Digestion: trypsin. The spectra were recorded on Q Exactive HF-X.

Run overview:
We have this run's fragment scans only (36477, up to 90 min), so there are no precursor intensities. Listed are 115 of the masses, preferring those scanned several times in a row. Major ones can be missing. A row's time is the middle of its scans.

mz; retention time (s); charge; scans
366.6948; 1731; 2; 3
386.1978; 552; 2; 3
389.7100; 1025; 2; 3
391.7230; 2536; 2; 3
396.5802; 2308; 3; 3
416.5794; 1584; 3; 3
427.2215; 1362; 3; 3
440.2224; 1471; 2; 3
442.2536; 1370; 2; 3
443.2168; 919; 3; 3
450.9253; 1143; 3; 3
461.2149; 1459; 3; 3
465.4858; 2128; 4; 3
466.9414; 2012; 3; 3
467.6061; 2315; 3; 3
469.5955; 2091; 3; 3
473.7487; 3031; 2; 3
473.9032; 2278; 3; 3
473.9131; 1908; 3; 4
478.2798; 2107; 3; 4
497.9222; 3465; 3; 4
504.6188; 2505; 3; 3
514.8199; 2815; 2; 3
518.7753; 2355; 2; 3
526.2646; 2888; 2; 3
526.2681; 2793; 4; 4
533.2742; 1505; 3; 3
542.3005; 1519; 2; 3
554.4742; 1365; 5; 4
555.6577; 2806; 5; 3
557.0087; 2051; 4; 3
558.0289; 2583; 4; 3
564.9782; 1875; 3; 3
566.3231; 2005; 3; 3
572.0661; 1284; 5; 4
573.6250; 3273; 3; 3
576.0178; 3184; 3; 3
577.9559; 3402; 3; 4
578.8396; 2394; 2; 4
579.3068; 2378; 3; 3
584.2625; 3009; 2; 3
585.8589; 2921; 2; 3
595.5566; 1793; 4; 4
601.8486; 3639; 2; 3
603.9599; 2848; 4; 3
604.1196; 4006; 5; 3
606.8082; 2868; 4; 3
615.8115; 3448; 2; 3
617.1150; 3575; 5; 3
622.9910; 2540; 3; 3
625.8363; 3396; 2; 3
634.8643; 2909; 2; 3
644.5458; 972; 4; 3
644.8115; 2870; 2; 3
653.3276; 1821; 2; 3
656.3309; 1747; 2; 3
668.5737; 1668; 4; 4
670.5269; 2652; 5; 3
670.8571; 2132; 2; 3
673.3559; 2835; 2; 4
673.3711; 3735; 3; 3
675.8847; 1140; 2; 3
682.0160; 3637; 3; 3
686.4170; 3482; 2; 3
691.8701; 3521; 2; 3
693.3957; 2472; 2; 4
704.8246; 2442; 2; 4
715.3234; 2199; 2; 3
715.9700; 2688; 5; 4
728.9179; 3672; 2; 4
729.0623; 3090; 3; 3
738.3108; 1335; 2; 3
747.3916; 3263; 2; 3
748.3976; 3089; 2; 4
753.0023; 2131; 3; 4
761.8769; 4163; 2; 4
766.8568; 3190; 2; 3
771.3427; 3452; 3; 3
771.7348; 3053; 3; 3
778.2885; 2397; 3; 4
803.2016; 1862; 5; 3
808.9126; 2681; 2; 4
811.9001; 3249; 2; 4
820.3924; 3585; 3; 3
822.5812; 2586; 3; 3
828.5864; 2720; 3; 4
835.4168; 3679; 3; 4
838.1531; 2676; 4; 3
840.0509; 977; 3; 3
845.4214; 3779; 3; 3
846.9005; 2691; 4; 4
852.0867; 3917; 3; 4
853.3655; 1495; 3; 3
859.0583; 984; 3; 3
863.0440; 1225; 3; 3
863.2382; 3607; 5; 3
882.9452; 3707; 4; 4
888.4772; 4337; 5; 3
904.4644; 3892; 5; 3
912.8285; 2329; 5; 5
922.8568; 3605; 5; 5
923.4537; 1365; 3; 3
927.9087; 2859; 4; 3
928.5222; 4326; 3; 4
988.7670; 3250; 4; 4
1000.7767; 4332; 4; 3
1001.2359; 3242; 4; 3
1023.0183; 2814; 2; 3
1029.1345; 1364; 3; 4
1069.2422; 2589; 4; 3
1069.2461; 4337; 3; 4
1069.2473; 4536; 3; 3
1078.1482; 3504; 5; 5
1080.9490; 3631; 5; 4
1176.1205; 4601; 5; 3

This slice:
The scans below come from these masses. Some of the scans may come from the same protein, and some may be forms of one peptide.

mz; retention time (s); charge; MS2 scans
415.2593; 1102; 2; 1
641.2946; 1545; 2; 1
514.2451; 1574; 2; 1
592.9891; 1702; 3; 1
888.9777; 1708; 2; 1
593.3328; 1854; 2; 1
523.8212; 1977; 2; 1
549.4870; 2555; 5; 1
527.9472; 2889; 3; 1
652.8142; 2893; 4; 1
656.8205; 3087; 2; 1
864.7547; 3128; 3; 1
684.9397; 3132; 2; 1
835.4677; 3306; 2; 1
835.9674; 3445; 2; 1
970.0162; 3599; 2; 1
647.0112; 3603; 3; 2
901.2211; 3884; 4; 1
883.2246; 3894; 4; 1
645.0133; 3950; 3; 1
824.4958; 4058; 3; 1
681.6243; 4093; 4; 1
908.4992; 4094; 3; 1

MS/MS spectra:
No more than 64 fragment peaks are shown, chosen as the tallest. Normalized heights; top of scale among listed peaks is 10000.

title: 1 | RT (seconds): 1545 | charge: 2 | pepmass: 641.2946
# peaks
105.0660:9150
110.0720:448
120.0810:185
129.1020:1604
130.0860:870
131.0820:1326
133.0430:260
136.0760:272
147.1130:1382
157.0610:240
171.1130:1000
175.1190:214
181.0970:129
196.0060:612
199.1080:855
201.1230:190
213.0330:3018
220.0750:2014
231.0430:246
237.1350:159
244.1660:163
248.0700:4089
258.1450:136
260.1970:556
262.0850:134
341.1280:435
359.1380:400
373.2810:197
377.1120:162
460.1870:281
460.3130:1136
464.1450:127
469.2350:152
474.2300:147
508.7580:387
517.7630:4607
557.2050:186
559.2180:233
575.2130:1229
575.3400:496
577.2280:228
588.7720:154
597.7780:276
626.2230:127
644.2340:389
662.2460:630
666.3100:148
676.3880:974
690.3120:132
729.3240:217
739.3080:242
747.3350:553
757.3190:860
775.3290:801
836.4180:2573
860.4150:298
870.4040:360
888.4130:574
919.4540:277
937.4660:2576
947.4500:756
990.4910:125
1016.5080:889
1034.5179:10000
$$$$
Fragment annotation: y_1 = 147.1130, y_2 = 260.1970, y_3 = 373.2810, y_4 = 460.3130, y_5 = 575.3400, y_6 = 676.3880, y_7 = 836.4180, y_8 = 937.4660, y_8^2+ = 469.2350, y_9 = 1034.5179, y_9^2+ = 517.7630, y_10^2+ = 597.7780, b_2 = 248.0700, y_1-H2O = 129.1020, y_1-NH3 = 130.0860, y_8-H2O = 919.4540, y_9-H2O = 1016.5080, y_9-H2O^2+ = 508.7580, y_10-H2O^2+ = 588.7720, a_2 = 220.0750, int PT-CO = 171.1130, int PT-H2O = 181.0970, int PT = 199.1080, int SL = 201.1230, int TC(+57.02) = 262.0850, int C(+57.02)PT-H2O = 341.1280, int C(+57.02)PT = 359.1380, int C(+57.02)TD = 377.1120, int PTC(+57.02)T = 460.1870, int C(+57.02)TDS = 464.1450, int PTC(+57.02)TD = 575.2130, int PTC(+57.02)TDS = 662.2460, imm(C(cam)) = 133.0430
Match: SC(+57.02)PTC(+57.02)TDSLLK 99%

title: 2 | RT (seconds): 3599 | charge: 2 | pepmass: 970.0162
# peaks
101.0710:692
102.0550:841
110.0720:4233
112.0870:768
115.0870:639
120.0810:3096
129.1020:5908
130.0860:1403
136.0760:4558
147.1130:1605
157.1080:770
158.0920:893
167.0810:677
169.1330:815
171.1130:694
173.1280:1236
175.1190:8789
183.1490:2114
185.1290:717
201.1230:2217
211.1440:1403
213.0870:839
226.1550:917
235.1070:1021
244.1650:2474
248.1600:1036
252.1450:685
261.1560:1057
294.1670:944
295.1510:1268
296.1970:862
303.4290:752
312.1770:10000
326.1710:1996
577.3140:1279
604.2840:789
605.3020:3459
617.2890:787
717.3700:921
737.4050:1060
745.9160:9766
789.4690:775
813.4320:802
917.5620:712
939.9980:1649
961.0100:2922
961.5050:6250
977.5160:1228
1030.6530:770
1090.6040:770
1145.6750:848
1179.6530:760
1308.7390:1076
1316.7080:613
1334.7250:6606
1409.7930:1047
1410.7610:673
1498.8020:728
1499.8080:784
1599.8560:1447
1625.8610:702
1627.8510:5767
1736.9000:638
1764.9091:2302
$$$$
Fragment annotation: y_1 = 175.1190, y_2 = 312.1770, y_4 = 604.2840, y_5 = 717.3700, y_7 = 977.5160, y_8 = 1090.6040, y_10 = 1334.7250, y_11^2+ = 745.9160, b_2 = 235.1070, b_5 = 605.3020, b_12 = 1498.8020, b_13 = 1627.8510, b_14 = 1764.9091, y_1-H2O = 157.1080, y_1-NH3 = 158.0920, y_2-H2O = 294.1670, y_2-NH3 = 295.1510, y_6-NH3 = 813.4320, y_10-H2O = 1316.7080, y_11-NH3^2+ = 737.4050, a_13 = 1599.8560, prec-H2O^2+ = 961.0100, prec-NH3^2+ = 961.5050, imm(E) = 102.0550, imm(H) = 110.0720, imm(R-NH3) = 112.0870, imm(F) = 120.0810, imm(Y) = 136.0760, b_12 isotope = 1499.8080
Match: FSVDRPFLFLIYEHR 99%

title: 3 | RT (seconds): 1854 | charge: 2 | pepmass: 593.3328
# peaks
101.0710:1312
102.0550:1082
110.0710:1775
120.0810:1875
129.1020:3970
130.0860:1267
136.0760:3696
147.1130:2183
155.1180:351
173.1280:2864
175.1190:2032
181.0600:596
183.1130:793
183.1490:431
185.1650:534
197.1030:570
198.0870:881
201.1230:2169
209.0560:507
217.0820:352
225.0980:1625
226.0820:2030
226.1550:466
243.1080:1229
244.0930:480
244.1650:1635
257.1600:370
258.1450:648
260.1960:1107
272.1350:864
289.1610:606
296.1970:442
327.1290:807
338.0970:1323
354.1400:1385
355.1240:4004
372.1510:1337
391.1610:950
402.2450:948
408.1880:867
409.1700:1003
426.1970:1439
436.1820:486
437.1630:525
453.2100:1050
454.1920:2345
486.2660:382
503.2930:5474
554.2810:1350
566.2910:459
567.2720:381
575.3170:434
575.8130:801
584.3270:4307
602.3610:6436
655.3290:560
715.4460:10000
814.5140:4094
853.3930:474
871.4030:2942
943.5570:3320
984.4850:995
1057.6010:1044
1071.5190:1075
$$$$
Fragment annotation: y_1 = 175.1190, y_2 = 289.1610, y_3 = 402.2450, y_4 = 503.2930, y_5 = 602.3610, y_6 = 715.4460, y_7 = 814.5140, y_8 = 943.5570, y_9 = 1057.6010, b_2 = 243.1080, b_3 = 372.1510, y_2-NH3 = 272.1350, y_4-NH3 = 486.2660, b_2-H2O = 225.0980, b_2-NH3 = 226.0820, b_3-H2O = 354.1400, b_3-NH3 = 355.1240, b_4-H2O = 453.2100, b_4-NH3 = 454.1920, b_5-H2O = 566.2910, b_5-NH3 = 567.2720, a_1 = 101.0710, prec-H2O^2+ = 584.3270, int VT-CO = 173.1280, int VT-H2O = 183.1130, int VT = 201.1230, int NE = 244.0930, imm(E) = 102.0550
Match: QNEVLVTINR 99%

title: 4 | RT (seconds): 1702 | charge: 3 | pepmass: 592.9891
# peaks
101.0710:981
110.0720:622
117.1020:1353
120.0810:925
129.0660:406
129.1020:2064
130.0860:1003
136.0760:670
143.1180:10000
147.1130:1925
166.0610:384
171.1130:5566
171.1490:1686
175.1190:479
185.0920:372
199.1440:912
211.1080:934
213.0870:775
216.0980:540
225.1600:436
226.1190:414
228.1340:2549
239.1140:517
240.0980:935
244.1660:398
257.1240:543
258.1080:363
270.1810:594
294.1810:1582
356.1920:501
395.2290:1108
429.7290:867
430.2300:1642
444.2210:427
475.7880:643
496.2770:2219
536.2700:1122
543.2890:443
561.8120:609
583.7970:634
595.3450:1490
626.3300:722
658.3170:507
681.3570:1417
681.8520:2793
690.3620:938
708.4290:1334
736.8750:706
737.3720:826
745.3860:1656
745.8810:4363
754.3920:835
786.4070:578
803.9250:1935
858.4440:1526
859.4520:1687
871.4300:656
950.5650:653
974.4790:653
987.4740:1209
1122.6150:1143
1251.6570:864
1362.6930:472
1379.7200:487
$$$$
Fragment annotation: y_1 = 147.1130, y_2 = 294.1810, y_3 = 395.2290, y_4 = 496.2770, y_5 = 595.3450, y_6 = 708.4290, y_8 = 950.5650, y_8^2+ = 475.7880, y_10 = 1122.6150, y_10^2+ = 561.8120, y_11 = 1251.6570, y_11^2+ = 626.3300, y_12 = 1379.7200, y_12^2+ = 690.3620, y_13^2+ = 754.3920, y_14^2+ = 803.9250, b_2 = 171.1130, b_3 = 270.1810, y_1-H2O = 129.1020, y_1-NH3 = 130.0860, y_12-NH3 = 1362.6930, y_12-H2O^2+ = 681.3570, y_12-NH3^2+ = 681.8520, y_13-H2O^2+ = 745.3860, y_13-NH3^2+ = 745.8810, a_2 = 143.1180, int VQ = 228.1340, int QE-H2O = 240.0980, int QQ = 257.1240, int QE = 258.1080, int VQQ = 356.1920, imm(Q) = 101.0710, imm(F) = 120.0810
Match: AVVQQEGDNKLVTTFK 99%
Further peaks fit a co-eluting peptide: VVESLDVGPDR/2 at m/z 593.31, with y_1 = 175.1190, b_2 = 199.1440, y_4 = 444.2210, y_5 = 543.2890, y_6 = 658.3170, y_9 = 987.4740

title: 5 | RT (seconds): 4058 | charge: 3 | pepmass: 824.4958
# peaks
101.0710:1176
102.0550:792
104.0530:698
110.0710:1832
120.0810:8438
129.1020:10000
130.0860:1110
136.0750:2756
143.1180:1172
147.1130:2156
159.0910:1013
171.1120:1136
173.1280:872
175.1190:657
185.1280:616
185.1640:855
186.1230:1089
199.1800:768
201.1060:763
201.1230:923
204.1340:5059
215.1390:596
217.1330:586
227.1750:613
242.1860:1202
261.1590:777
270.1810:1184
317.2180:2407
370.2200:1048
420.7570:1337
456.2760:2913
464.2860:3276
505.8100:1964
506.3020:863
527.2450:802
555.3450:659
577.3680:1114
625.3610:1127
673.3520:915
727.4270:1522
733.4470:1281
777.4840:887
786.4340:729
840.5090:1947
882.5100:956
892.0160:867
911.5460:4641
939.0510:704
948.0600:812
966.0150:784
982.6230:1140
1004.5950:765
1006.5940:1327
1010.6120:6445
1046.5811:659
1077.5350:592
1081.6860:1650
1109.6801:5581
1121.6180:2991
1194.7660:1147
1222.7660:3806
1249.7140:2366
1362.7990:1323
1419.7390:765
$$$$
Fragment annotation: y_1 = 147.1130, y_2 = 204.1340, y_3 = 317.2180, y_4 = 464.2860, y_5 = 577.3680, y_7 = 777.4840, y_9 = 1006.5940, y_10 = 1121.6180, y_11 = 1249.7140, y_11^2+ = 625.3610, y_12 = 1362.7990, b_3 = 370.2200, b_6 = 727.4270, b_7 = 840.5090, b_7^2+ = 420.7570, b_8 = 911.5460, b_8^2+ = 456.2760, b_9 = 1010.6120, b_9^2+ = 505.8100, b_10 = 1109.6801, b_10^2+ = 555.3450, b_11 = 1222.7660, b_13^2+ = 733.4470, b_17^2+ = 948.0600, b_18^2+ = 1004.5950, y_1-H2O = 129.1020, y_1-NH3 = 130.0860, b_16-H2O^2+ = 882.5100, b_17-H2O^2+ = 939.0510, a_2 = 186.1230, a_9 = 982.6230, a_10 = 1081.6860, a_11 = 1194.7660, int AV-CO = 143.1180, int AV = 171.1120, int SI-CO = 173.1280, int IA = 185.1280, int LI-CO = 199.1800, int SI = 201.1230, int LI = 227.1750, int LK = 242.1860, int FL = 261.1590, int AVV = 270.1810, imm(Q) = 101.0710, imm(F) = 120.0810
Match: VNRPFLIAVVLKDTQSIIFLGK 99%

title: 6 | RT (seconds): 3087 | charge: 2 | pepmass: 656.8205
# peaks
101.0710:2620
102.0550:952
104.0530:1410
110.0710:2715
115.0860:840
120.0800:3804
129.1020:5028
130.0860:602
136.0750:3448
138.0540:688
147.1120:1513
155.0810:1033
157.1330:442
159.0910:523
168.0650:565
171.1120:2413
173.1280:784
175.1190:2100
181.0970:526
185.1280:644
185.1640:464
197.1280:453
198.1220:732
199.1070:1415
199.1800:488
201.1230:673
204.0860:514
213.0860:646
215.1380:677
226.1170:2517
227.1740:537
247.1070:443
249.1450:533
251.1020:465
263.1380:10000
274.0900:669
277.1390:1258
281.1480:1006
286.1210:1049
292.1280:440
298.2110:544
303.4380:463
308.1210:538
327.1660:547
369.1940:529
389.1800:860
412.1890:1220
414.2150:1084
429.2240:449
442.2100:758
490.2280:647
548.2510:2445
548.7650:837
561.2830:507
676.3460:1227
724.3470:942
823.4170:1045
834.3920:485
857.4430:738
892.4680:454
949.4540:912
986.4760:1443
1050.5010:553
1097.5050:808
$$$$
Fragment annotation: y_2 = 263.1380, y_5 = 548.2510, y_6 = 676.3460, y_7 = 823.4170, y_8 = 986.4760, b_2 = 199.1070, b_3 = 327.1660, b_4 = 490.2280, b_9 = 1050.5010, y_9-NH3 = 1097.5050, b_2-H2O = 181.0970, a_2 = 171.1120, int PG = 155.0810, int PQ-CO = 198.1220, int PQ = 226.1170, int PGM = 286.1210, int QY = 292.1280, int PQY = 389.1800, int KPGM = 414.2150, imm(Q) = 101.0710, imm(M) = 104.0530, imm(F) = 120.0800, imm(Y) = 136.0750
Match: TPQYFKPGMPF 99%

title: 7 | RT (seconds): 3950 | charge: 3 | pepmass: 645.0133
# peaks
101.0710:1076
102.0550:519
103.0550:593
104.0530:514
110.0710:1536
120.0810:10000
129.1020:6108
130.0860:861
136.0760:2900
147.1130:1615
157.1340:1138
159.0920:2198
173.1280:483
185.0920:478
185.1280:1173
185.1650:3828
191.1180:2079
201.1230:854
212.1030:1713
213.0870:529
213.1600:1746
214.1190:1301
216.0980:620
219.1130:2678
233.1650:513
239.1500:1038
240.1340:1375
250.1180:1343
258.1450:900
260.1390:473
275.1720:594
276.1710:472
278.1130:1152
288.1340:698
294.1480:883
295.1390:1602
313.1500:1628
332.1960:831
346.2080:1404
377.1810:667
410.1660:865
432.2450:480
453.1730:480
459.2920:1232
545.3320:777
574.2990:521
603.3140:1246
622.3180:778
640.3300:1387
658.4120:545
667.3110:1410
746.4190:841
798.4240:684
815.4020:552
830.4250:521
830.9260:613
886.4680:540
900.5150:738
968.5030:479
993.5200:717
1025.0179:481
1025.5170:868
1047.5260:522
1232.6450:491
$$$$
Fragment annotation: y_1 = 147.1130, y_4 = 432.2450, y_5 = 545.3320, y_6 = 658.4120, y_8 = 900.5150, b_5 = 574.2990, y_1-H2O = 129.1020, y_1-NH3 = 130.0860, a_1 = 101.0710, imm(E) = 102.0550, imm(M) = 104.0530, imm(F) = 120.0810
Match: QFLGQMSQLNQLLGEVK 90%

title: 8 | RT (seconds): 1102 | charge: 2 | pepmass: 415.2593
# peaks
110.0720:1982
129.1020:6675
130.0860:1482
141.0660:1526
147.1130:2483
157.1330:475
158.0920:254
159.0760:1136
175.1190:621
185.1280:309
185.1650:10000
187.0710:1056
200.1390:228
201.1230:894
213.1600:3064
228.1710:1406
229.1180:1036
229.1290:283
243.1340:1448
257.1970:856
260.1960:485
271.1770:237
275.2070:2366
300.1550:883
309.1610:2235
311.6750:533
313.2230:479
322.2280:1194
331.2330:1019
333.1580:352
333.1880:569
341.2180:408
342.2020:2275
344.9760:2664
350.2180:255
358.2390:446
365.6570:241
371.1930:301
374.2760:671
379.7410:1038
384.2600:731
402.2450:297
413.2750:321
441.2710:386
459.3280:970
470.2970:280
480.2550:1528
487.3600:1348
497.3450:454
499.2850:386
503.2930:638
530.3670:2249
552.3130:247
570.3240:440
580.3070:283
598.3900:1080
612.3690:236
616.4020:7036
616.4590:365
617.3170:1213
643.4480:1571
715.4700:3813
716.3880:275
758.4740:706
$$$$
Fragment annotation: none
Match: no confident match

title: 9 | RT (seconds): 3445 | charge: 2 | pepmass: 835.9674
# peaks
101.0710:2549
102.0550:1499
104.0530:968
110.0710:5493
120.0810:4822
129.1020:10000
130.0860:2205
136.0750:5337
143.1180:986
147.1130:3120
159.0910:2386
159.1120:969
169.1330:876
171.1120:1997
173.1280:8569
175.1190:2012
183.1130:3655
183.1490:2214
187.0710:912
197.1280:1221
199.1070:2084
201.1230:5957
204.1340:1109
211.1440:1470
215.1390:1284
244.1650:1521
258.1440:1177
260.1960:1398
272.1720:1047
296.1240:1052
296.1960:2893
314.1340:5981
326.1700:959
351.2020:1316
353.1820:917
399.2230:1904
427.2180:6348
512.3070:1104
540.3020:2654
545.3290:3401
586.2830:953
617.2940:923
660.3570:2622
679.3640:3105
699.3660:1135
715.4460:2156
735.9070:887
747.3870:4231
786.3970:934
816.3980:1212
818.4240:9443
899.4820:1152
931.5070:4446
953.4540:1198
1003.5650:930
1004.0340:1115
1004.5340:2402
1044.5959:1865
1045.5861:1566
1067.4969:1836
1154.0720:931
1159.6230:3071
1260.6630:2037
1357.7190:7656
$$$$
Fragment annotation: y_1 = 147.1130, y_2 = 260.1960, y_5 = 545.3290, y_6 = 660.3570, y_7 = 747.3870, y_8 = 818.4240, y_9 = 931.5070, y_10 = 1044.5959, y_11 = 1159.6230, y_12 = 1260.6630, y_13 = 1357.7190, y_13^2+ = 679.3640, y_14^2+ = 735.9070, b_2 = 201.1230, b_5 = 512.3070, y_1-H2O = 129.1020, y_1-NH3 = 130.0860, b_2-H2O = 183.1130, b_3-H2O = 296.1960, a_2 = 173.1280, int PT-CO = 171.1120, int IP-CO = 183.1490, int GE = 187.0710, int TI-H2O = 197.1280, int PT = 199.1070, int IP = 211.1440, int TI = 215.1390, int PTD-H2O = 296.1240, int PTD = 314.1340, int GEVI = 399.2230, int IPTD = 427.2180, int PTDLI = 540.3020, imm(E) = 102.0550
Match: VTIPTDLIASN(+0.98)GEVIK 99%

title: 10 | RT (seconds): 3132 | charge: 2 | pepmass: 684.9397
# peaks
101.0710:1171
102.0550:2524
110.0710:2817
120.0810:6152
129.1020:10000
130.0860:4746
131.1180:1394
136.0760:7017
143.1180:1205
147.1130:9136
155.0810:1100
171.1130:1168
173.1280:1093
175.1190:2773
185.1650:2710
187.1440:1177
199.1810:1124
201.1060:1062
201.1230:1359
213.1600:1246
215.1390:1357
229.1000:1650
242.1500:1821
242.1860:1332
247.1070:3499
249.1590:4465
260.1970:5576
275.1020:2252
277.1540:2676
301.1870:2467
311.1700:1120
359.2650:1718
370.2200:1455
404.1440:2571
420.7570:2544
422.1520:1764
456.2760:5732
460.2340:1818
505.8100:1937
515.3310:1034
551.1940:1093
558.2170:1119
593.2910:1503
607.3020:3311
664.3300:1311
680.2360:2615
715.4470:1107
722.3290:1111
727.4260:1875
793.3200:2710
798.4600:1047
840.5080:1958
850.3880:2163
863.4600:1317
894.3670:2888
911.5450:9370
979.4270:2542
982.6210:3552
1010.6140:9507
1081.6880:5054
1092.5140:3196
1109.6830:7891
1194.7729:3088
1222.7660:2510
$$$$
Compared with scan 5, this peptide measures about 1102.60 Da lighter. Recurring here: that scan's b_7^2+, b_8, b_8^2+, b_9, b_9^2+, b_10, b_11 and y_1. Shifted by that mass: scan 5's y_12 to 260.1970 (y_2 here).
Fragment annotation: y_1 = 147.1130, y_2 = 260.1970, y_3 = 359.2650, b_3 = 370.2200, b_6 = 727.4260, b_7 = 840.5080, b_7^2+ = 420.7570, b_8 = 911.5450, b_8^2+ = 456.2760, b_9 = 1010.6140, b_9^2+ = 505.8100, b_10 = 1109.6830, b_11 = 1222.7660, y_1-H2O = 129.1020, y_1-NH3 = 130.0860, y_2-H2O = 242.1860, a_9 = 982.6210, a_10 = 1081.6880, a_11 = 1194.7729, int AV-CO = 143.1180, int AV = 171.1130, int VL-CO = 185.1650, int VL = 213.1600, imm(F) = 120.0810
Match: VNRPFLIAVVLK 99%

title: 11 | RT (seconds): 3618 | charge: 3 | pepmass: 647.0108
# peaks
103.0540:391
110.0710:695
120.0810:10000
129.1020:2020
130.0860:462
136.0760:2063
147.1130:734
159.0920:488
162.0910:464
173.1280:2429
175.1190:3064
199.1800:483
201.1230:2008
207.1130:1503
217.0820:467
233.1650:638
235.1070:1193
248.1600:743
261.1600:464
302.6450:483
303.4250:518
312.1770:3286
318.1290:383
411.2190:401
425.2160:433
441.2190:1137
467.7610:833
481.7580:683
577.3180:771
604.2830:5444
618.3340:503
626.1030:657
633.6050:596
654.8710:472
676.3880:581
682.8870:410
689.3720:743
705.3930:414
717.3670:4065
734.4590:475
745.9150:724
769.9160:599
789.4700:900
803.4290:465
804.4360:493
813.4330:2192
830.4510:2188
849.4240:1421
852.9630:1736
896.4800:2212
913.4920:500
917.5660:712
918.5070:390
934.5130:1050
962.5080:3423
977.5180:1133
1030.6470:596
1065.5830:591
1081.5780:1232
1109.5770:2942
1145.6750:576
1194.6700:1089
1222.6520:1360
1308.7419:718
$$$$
The same neutral mass as scan 2, at another charge and at about the same time. Shared peaks include that scan's b_2, y_1, y_2, y_4, y_5, y_7 and y_11^2+.
Fragment annotation: y_1 = 175.1190, y_2 = 312.1770, y_3 = 441.2190, y_4 = 604.2830, y_4^2+ = 302.6450, y_5 = 717.3670, y_6 = 830.4510, y_7 = 977.5180, y_11^2+ = 745.9150, y_12^2+ = 803.4290, y_13^2+ = 852.9630, y_14^2+ = 896.4800, b_2 = 235.1070, b_7 = 849.4240, b_7^2+ = 425.2160, b_8 = 962.5080, b_8^2+ = 481.7580, b_9 = 1109.5770, b_10 = 1222.6520, a_2 = 207.1130, a_8 = 934.5130, a_9 = 1081.5780, a_10 = 1194.6700, int FL-CO = 233.1650, int FL = 261.1600, imm(H) = 110.0710, imm(F) = 120.0810, imm(Y) = 136.0760
Match: FSVDRPFLFLIYEHR 99%

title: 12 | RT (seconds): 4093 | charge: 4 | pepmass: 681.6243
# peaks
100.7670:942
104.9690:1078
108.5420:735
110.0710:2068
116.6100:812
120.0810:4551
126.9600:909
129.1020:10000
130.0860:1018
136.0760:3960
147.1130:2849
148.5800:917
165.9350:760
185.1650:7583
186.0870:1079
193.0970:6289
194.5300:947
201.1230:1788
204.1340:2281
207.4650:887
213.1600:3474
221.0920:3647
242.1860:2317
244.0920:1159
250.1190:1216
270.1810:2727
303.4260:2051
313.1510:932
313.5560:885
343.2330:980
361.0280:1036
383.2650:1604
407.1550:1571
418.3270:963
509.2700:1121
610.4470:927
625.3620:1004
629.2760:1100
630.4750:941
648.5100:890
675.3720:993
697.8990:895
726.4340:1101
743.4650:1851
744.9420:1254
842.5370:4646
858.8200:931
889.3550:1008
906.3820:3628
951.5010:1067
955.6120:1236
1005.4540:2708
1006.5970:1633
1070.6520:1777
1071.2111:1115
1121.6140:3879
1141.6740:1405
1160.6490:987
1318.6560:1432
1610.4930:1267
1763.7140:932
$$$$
Fragment annotation: y_1 = 147.1130, y_4 = 629.2760, y_6 = 906.3820, y_7 = 1005.4540, y_10 = 1318.6560, b_2 = 213.1600, b_3 = 270.1810, b_4 = 383.2650, y_1-H2O = 129.1020, y_1-NH3 = 130.0860, y_6-NH3 = 889.3550, b_14-H2O^2+ = 744.9420, a_2 = 185.1650, a_3 = 242.1860, int PNT = 313.1510, imm(F) = 120.0810, imm(Y) = 136.0760
Match: IVGLIQDLKPNTITVLVNYLC(+119.00)FK 40%; else none of these 60%

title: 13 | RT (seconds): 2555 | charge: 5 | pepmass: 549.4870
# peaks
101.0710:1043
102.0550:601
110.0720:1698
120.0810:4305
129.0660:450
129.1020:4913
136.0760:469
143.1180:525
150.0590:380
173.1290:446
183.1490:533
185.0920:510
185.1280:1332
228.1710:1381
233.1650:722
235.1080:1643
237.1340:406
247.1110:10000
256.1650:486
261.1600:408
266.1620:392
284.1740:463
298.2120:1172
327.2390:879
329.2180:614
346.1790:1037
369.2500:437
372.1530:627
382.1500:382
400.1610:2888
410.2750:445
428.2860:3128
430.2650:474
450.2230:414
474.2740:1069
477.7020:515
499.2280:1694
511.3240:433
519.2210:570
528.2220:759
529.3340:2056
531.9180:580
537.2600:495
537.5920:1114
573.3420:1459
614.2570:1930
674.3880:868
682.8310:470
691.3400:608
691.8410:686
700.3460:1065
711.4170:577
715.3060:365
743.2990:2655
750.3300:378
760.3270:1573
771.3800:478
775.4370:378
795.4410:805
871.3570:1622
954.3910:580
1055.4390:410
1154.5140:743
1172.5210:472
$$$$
Fragment annotation: y_2 = 284.1740, y_6 = 711.4170, y_14^2+ = 795.4410, b_2 = 261.1600, b_7 = 750.3300, y_1-H2O = 129.1020, y_2-H2O = 266.1620, a_2 = 233.1650, imm(Q) = 101.0710, imm(H) = 110.0720, imm(F) = 120.0810
Match: IFTSDADFSGITNDHKLAVSQVIHK 60%; else none of these 40%

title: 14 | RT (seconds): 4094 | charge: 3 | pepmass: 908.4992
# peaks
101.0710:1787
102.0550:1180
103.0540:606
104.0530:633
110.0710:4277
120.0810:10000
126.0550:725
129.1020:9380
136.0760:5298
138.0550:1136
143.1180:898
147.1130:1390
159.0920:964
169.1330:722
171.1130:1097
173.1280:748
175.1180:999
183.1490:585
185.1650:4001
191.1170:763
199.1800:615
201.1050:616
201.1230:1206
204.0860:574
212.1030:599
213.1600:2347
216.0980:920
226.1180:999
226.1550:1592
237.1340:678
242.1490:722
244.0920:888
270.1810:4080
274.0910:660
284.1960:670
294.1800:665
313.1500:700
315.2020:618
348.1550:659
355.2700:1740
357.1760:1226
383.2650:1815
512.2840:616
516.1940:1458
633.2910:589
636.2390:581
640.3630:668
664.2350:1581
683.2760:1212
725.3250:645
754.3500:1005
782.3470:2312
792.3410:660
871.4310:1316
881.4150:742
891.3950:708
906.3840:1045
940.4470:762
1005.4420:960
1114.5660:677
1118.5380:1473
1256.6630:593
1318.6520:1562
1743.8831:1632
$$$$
Fragment annotation: y_1 = 147.1130, y_2 = 294.1800, y_3 = 516.1940, y_5 = 792.3410, y_6 = 906.3840, y_7 = 1005.4420, y_8 = 1118.5380, y_10 = 1318.6520, y_14 = 1743.8831, y_18^2+ = 1114.5660, b_2 = 213.1600, b_3 = 270.1810, b_4 = 383.2650, y_1-H2O = 129.1020, a_2 = 185.1650, a_4 = 355.2700, int GL-CO = 143.1180, int GL = 171.1130, int TV-CO = 173.1280, int TV = 201.1230, int PN = 212.1030, int NT = 216.0980, int KP = 226.1550, int IQ = 242.1490, int QD = 244.0920, int GLI = 284.1960, int PNT = 313.1500, int IQD = 357.1760, imm(Q) = 101.0710, imm(F) = 120.0810, imm(Y) = 136.0760
Match: IVGLIQDLKPNTITVLVNYLC(+119.00)FK 90%

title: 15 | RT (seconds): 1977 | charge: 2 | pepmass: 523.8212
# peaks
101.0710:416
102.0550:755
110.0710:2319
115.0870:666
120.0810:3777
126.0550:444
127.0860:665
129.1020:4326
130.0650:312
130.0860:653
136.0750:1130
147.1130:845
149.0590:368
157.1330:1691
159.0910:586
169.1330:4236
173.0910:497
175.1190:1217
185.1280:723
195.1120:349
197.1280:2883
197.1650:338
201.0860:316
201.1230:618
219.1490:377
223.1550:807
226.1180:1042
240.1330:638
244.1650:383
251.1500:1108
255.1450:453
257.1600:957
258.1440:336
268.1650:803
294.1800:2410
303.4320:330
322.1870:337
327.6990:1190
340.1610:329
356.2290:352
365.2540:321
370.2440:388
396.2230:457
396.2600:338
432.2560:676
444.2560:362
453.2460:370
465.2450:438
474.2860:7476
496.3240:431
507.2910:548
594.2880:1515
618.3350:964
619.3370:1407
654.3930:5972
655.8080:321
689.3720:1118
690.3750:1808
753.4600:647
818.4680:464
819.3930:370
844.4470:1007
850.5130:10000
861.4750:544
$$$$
Fragment annotation: y_1 = 175.1190, y_4 = 444.2560, y_6 = 654.3930, y_6^2+ = 327.6990, y_7 = 753.4600, y_8 = 850.5130, y_9^2+ = 474.2860, b_2 = 197.1280, b_3 = 294.1800, y_2-NH3 = 255.1450, a_2 = 169.1330, int TA = 173.0910, int PP = 195.1120
Match: VPPVPLTAPR 99%

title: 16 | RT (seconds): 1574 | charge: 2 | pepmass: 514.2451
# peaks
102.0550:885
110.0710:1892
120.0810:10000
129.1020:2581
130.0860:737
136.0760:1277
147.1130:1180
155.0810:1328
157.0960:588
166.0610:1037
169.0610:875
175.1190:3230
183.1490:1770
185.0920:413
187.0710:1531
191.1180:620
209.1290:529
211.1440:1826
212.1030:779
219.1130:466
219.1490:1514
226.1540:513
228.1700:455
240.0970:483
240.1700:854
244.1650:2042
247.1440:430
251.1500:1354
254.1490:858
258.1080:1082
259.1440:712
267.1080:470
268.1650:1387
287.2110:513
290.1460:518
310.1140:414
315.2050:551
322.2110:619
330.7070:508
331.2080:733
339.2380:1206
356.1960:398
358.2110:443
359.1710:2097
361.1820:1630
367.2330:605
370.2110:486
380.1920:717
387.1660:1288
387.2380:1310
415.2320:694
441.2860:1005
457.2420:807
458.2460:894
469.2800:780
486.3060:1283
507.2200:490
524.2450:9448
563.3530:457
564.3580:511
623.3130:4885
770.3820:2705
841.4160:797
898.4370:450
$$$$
Fragment annotation: y_1 = 175.1190, y_2 = 290.1460, y_3 = 361.1820, y_4 = 524.2450, y_5 = 623.3130, y_6 = 770.3820, y_7 = 841.4160, y_8 = 898.4370, b_2 = 187.0710, b_3 = 258.1080, y_4-NH3 = 507.2200, b_2-H2O = 169.0610, b_3-H2O = 240.0970, b_4-H2O = 387.1660, a_1 = 102.0550, int AF-CO = 191.1180, int AF = 219.1130, int FV-CO = 219.1490, int FV = 247.1440, imm(F) = 120.0810, imm(Y) = 136.0760
Match: EGAFVYADR 99%

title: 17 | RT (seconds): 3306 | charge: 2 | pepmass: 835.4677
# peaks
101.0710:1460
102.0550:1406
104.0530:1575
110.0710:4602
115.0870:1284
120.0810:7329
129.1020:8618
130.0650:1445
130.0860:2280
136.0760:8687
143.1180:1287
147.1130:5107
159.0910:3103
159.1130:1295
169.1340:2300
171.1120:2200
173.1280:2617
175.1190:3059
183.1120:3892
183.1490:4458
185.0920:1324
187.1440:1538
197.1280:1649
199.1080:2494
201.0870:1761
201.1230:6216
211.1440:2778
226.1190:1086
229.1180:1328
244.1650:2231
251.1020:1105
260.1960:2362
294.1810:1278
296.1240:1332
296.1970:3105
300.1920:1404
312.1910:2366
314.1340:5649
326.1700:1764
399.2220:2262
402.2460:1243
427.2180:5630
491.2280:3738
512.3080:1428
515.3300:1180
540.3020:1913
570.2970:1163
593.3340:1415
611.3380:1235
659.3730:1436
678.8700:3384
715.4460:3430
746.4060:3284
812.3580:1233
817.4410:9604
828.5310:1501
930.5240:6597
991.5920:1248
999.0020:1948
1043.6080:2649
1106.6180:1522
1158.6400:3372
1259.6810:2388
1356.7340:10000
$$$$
Against scan 9, the neutral mass is about 1.00 Da lighter. The peaks in common include scan 9's b_2, b_5, y_1 and y_2. Moved by the same mass: scan 9's y_6 to 659.3730, y_8 to 817.4410, y_9 to 930.5240, y_10 to 1043.6080, y_11 to 1158.6400.
Fragment annotation: y_1 = 147.1130, y_2 = 260.1960, y_6 = 659.3730, y_7 = 746.4060, y_8 = 817.4410, y_9 = 930.5240, y_10 = 1043.6080, y_11 = 1158.6400, y_12 = 1259.6810, y_13 = 1356.7340, y_13^2+ = 678.8700, b_2 = 201.1230, b_5 = 512.3080, y_1-H2O = 129.1020, y_1-NH3 = 130.0860, b_2-H2O = 183.1120, b_3-H2O = 296.1970, a_2 = 173.1280, int TIP-H2O = 294.1810, int PTD-H2O = 296.1240, int TIP = 312.1910, int PTD = 314.1340, int GEVI = 399.2220, int IPTD = 427.2180, int PTDLI = 540.3020, int PTDLIA = 611.3380, imm(E) = 102.0550
Match: VTIPTDLIASNGEVIK 90%

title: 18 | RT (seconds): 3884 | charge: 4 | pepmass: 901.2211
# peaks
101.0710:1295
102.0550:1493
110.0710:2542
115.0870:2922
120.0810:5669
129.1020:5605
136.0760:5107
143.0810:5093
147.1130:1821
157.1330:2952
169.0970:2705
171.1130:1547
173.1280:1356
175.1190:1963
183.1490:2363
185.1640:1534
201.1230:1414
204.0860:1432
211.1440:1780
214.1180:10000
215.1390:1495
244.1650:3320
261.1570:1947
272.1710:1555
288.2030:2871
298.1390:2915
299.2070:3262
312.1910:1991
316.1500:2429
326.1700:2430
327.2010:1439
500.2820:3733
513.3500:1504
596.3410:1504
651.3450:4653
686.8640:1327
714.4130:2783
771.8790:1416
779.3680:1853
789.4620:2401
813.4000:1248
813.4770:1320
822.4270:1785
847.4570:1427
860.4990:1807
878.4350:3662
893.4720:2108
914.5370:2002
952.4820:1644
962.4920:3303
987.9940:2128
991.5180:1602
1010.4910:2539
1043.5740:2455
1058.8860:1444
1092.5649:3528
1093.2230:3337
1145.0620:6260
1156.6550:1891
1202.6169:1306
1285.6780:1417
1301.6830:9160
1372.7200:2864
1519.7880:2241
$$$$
Fragment annotation: y_1 = 175.1190, y_2 = 272.1710, y_4 = 513.3500, y_6 = 789.4620, y_7 = 860.4990, y_11 = 1301.6830, y_11^2+ = 651.3450, y_12 = 1372.7200, y_12^2+ = 686.8640, y_13 = 1519.7880, y_26^3+ = 991.5180, y_28^3+ = 1058.8860, y_29^3+ = 1092.5649, b_2 = 143.0810, b_3 = 214.1180, b_4 = 327.2010, a_2 = 115.0870, a_4 = 299.2070, int SDI-H2O = 298.1390, int SDI = 316.1500, imm(E) = 102.0550, imm(H) = 110.0710, imm(F) = 120.0810
Match: AAAITSDILETLGRDGHFTLFAPTNEAFEKLPR 90%

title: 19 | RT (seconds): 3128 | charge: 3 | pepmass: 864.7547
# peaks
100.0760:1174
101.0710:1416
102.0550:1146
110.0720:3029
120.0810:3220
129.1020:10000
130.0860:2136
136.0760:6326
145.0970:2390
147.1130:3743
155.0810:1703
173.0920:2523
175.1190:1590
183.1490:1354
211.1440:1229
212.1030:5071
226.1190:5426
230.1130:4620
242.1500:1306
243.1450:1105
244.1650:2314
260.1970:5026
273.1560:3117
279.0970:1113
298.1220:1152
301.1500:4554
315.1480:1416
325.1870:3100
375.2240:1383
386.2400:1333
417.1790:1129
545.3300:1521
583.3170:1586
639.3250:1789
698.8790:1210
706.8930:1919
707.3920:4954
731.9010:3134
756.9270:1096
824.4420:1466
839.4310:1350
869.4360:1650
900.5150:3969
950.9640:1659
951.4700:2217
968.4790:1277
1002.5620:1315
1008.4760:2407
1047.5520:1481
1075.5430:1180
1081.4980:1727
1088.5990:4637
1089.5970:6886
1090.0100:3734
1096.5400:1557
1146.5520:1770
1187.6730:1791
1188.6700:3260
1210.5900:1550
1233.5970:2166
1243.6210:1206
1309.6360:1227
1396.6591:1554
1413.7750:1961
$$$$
Fragment annotation: y_1 = 147.1130, y_2 = 260.1970, y_3 = 375.2240, y_5 = 545.3300, y_7 = 839.4310, y_8 = 968.4790, y_9 = 1096.5400, y_10 = 1233.5970, y_11 = 1396.6591, y_14^2+ = 869.4360, y_15^2+ = 950.9640, y_16^2+ = 1008.4760, y_17^2+ = 1090.0100, y_18^2+ = 1146.5520, y_20^2+ = 1210.5900, b_2 = 173.0920, b_3 = 230.1130, b_4 = 301.1500, y_1-H2O = 129.1020, y_1-NH3 = 130.0860, y_17-NH3^2+ = 1081.4980, b_2-H2O = 155.0810, b_3-H2O = 212.1030, a_2 = 145.0970, a_4 = 273.1560, int GAL = 242.1500, int NK = 243.1450, int YD = 279.0970, int MGLD = 417.1790, imm(Q) = 101.0710, imm(E) = 102.0550, imm(H) = 110.0720, imm(Y) = 136.0760, y_15^2+ isotope = 951.4700
Match: ATGALYDYVNKYHQEYMGLDLK 99%

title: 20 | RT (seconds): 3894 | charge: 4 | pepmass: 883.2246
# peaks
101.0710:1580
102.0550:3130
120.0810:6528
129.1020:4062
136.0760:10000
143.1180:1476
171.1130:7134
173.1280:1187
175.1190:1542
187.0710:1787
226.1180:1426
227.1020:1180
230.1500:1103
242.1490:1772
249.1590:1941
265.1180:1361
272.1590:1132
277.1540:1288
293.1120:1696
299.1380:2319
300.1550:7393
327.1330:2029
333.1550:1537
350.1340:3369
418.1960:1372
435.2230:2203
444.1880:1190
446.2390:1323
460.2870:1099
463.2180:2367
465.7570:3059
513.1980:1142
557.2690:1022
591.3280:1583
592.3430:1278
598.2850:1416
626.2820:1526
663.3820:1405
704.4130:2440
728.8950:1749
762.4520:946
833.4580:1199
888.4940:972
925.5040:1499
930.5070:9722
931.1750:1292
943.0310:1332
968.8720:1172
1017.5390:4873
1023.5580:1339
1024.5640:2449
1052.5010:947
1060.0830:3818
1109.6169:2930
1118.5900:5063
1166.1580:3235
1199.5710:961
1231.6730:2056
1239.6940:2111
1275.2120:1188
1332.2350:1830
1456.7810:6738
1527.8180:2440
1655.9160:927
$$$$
Fragment annotation: y_1 = 175.1190, y_4 = 460.2870, y_5 = 591.3280, y_6 = 704.4130, y_7 = 833.4580, y_8 = 930.5070, y_8^2+ = 465.7570, y_9 = 1017.5390, y_10 = 1118.5900, y_11 = 1231.6730, y_13 = 1456.7810, y_13^2+ = 728.8950, y_14 = 1527.8180, y_15 = 1655.9160, y_17^2+ = 943.0310, y_18^2+ = 1024.5640, y_19^2+ = 1060.0830, y_20^2+ = 1109.6169, y_21^2+ = 1166.1580, y_22^2+ = 1239.6940, y_23^2+ = 1275.2120, y_24^2+ = 1332.2350, y_24^3+ = 888.4940, y_25^3+ = 931.1750, y_26^3+ = 968.8720, b_2 = 171.1130, b_3 = 300.1550, b_4 = 463.2180, b_5 = 626.2820, b_9 = 1052.5010, b_10 = 1199.5710, a_2 = 143.1180, a_3 = 272.1590, a_4 = 435.2230, a_5 = 598.2850, int GE = 187.0710, int PQ = 226.1180, int PE = 227.1020, int TK = 230.1500, int LQ = 242.1490, int YL-CO = 249.1590, int YT = 265.1180, int YL = 277.1540, int EY = 293.1120, int YY-CO = 299.1380, int YY = 327.1330, int NAF = 333.1550, int GEY = 350.1340, int NAFL = 446.2390, int GEYY = 513.1980, imm(Q) = 101.0710, imm(E) = 102.0550, imm(F) = 120.0810, imm(Y) = 136.0760
Match: LGEYYLQNAFLVAYTKKAPQLTSPELMALTR 99%

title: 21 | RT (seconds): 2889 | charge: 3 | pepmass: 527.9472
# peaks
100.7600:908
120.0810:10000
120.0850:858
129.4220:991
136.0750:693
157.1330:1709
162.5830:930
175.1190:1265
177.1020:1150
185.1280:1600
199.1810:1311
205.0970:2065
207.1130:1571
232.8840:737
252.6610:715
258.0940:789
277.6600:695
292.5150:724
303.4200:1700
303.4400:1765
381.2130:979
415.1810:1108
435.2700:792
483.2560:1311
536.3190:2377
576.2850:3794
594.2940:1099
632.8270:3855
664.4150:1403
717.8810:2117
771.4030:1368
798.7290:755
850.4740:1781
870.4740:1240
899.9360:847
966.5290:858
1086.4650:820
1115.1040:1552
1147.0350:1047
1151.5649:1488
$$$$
Fragment annotation: y_1 = 175.1190, y_3 = 435.2700, y_4 = 536.3190, y_5 = 664.4150, y_7 = 850.4740, y_8^2+ = 483.2560, y_10 = 1151.5649, y_10^2+ = 576.2850, y_11^2+ = 632.8270, y_13^2+ = 717.8810, b_2 = 205.0970, a_2 = 177.1020, int LGED = 415.1810, imm(F) = 120.0810
Match: FGLLGEDGEKTFLR 99%

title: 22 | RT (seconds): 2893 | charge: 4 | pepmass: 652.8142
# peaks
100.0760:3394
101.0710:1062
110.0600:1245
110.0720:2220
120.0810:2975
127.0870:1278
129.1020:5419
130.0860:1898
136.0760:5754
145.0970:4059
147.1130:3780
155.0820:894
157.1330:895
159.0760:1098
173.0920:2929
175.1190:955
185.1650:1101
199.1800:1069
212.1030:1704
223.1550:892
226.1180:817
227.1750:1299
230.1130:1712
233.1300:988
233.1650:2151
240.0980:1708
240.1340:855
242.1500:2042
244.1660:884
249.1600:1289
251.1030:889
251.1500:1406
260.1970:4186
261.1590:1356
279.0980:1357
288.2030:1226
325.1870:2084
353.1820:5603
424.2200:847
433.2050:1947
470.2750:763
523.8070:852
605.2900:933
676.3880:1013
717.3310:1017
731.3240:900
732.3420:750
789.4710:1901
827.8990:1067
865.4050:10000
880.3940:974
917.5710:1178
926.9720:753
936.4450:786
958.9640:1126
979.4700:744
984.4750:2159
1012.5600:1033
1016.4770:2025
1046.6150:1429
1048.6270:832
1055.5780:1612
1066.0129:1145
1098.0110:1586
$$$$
Compared with scan 19, the neutral mass is about 15.99 Da heavier. The peaks in common include that scan's b_2, b_3, y_1 and y_2. Moved by the same mass, divided by the ion's charge: that scan's y_8 to 984.4750, y_15^2+ to 958.9640, y_16^2+ to 1016.4770, y_17^2+ to 1098.0110.
Fragment annotation: y_1 = 147.1130, y_2 = 260.1970, y_8 = 984.4750, y_13^2+ = 827.8990, y_15^2+ = 958.9640, y_16^2+ = 1016.4770, y_17^2+ = 1098.0110, y_17^3+ = 732.3420, b_2 = 173.0920, b_3 = 230.1130, y_1-H2O = 129.1020, y_1-NH3 = 130.0860, y_17-CH4SO^2+ = 1066.0129, b_2-H2O = 155.0820, b_3-H2O = 212.1030, b_9-H2O = 936.4450, a_2 = 145.0970, int GAL = 242.1500, imm(Q) = 101.0710, imm(H) = 110.0720, imm(Y) = 136.0760
Match: ATGALYDYVNKYHQEYM(+15.99)GLDLK 90%

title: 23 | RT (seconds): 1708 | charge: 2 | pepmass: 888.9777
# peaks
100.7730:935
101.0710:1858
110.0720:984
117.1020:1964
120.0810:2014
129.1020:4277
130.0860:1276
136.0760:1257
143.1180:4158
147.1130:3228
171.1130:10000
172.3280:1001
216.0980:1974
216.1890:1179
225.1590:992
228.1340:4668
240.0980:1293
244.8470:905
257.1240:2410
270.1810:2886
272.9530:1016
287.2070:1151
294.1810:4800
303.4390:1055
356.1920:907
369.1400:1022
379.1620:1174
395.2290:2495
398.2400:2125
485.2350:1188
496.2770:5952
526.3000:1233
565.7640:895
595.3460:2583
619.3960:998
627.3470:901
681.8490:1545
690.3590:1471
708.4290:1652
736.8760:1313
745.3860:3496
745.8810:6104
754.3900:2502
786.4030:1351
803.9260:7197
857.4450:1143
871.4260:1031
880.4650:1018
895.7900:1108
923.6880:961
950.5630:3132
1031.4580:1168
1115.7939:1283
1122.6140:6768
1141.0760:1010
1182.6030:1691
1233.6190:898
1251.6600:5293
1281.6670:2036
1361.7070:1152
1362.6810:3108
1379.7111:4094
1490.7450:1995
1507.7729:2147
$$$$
The same neutral mass as scan 4, in a different charge state and at about the same time. Recurring here: that scan's y_6, y_8, y_10, y_11, y_12, y_12^2+, y_13^2+ and y_14^2+.
Fragment annotation: y_1 = 147.1130, y_2 = 294.1810, y_3 = 395.2290, y_4 = 496.2770, y_5 = 595.3460, y_6 = 708.4290, y_8 = 950.5630, y_10 = 1122.6140, y_11 = 1251.6600, y_12 = 1379.7111, y_12^2+ = 690.3590, y_13 = 1507.7729, y_13^2+ = 754.3900, y_14^2+ = 803.9260, b_2 = 171.1130, b_3 = 270.1810, b_4 = 398.2400, b_5 = 526.3000, b_11 = 1182.6030, b_12 = 1281.6670, y_1-H2O = 129.1020, y_1-NH3 = 130.0860, y_12-H2O = 1361.7070, y_12-NH3 = 1362.6810, y_12-NH3^2+ = 681.8490, y_13-NH3 = 1490.7450, y_13-H2O^2+ = 745.3860, y_13-NH3^2+ = 745.8810, a_2 = 143.1180, prec-NH3^2+ = 880.4650, int VQ = 228.1340, int QQ = 257.1240, int VQQ = 356.1920, int VQQE = 485.2350, imm(Q) = 101.0710, imm(F) = 120.0810
Match: AVVQQEGDNKLVTTFK 99%

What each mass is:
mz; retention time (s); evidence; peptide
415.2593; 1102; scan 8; unknown
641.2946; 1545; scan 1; SC(+57.02)PTC(+57.02)TDSLLK
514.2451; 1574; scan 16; EGAFVYADR
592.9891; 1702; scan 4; AVVQQEGDNKLVTTFK
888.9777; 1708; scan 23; AVVQQEGDNKLVTTFK
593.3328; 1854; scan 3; QNEVLVTINR
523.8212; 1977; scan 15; VPPVPLTAPR
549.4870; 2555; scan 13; IFTSDADFSGITNDHKLAVSQVIHK (uncertain)
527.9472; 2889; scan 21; FGLLGEDGEKTFLR
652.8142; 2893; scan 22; ATGALYDYVNKYHQEYM(+15.99)GLDLK
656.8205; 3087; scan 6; TPQYFKPGMPF
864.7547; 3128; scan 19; ATGALYDYVNKYHQEYMGLDLK
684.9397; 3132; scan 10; VNRPFLIAVVLK
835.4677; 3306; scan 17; VTIPTDLIASNGEVIK
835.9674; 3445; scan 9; VTIPTDLIASN(+0.98)GEVIK
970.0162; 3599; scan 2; FSVDRPFLFLIYEHR
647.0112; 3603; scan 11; FSVDRPFLFLIYEHR
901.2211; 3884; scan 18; AAAITSDILETLGRDGHFTLFAPTNEAFEKLPR
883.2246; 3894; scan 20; LGEYYLQNAFLVAYTKKAPQLTSPELMALTR
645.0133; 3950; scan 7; QFLGQMSQLNQLLGEVK
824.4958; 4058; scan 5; VNRPFLIAVVLKDTQSIIFLGK
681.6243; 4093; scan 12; IVGLIQDLKPNTITVLVNYLC(+119.00)FK (only a guess)
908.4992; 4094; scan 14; IVGLIQDLKPNTITVLVNYLC(+119.00)FK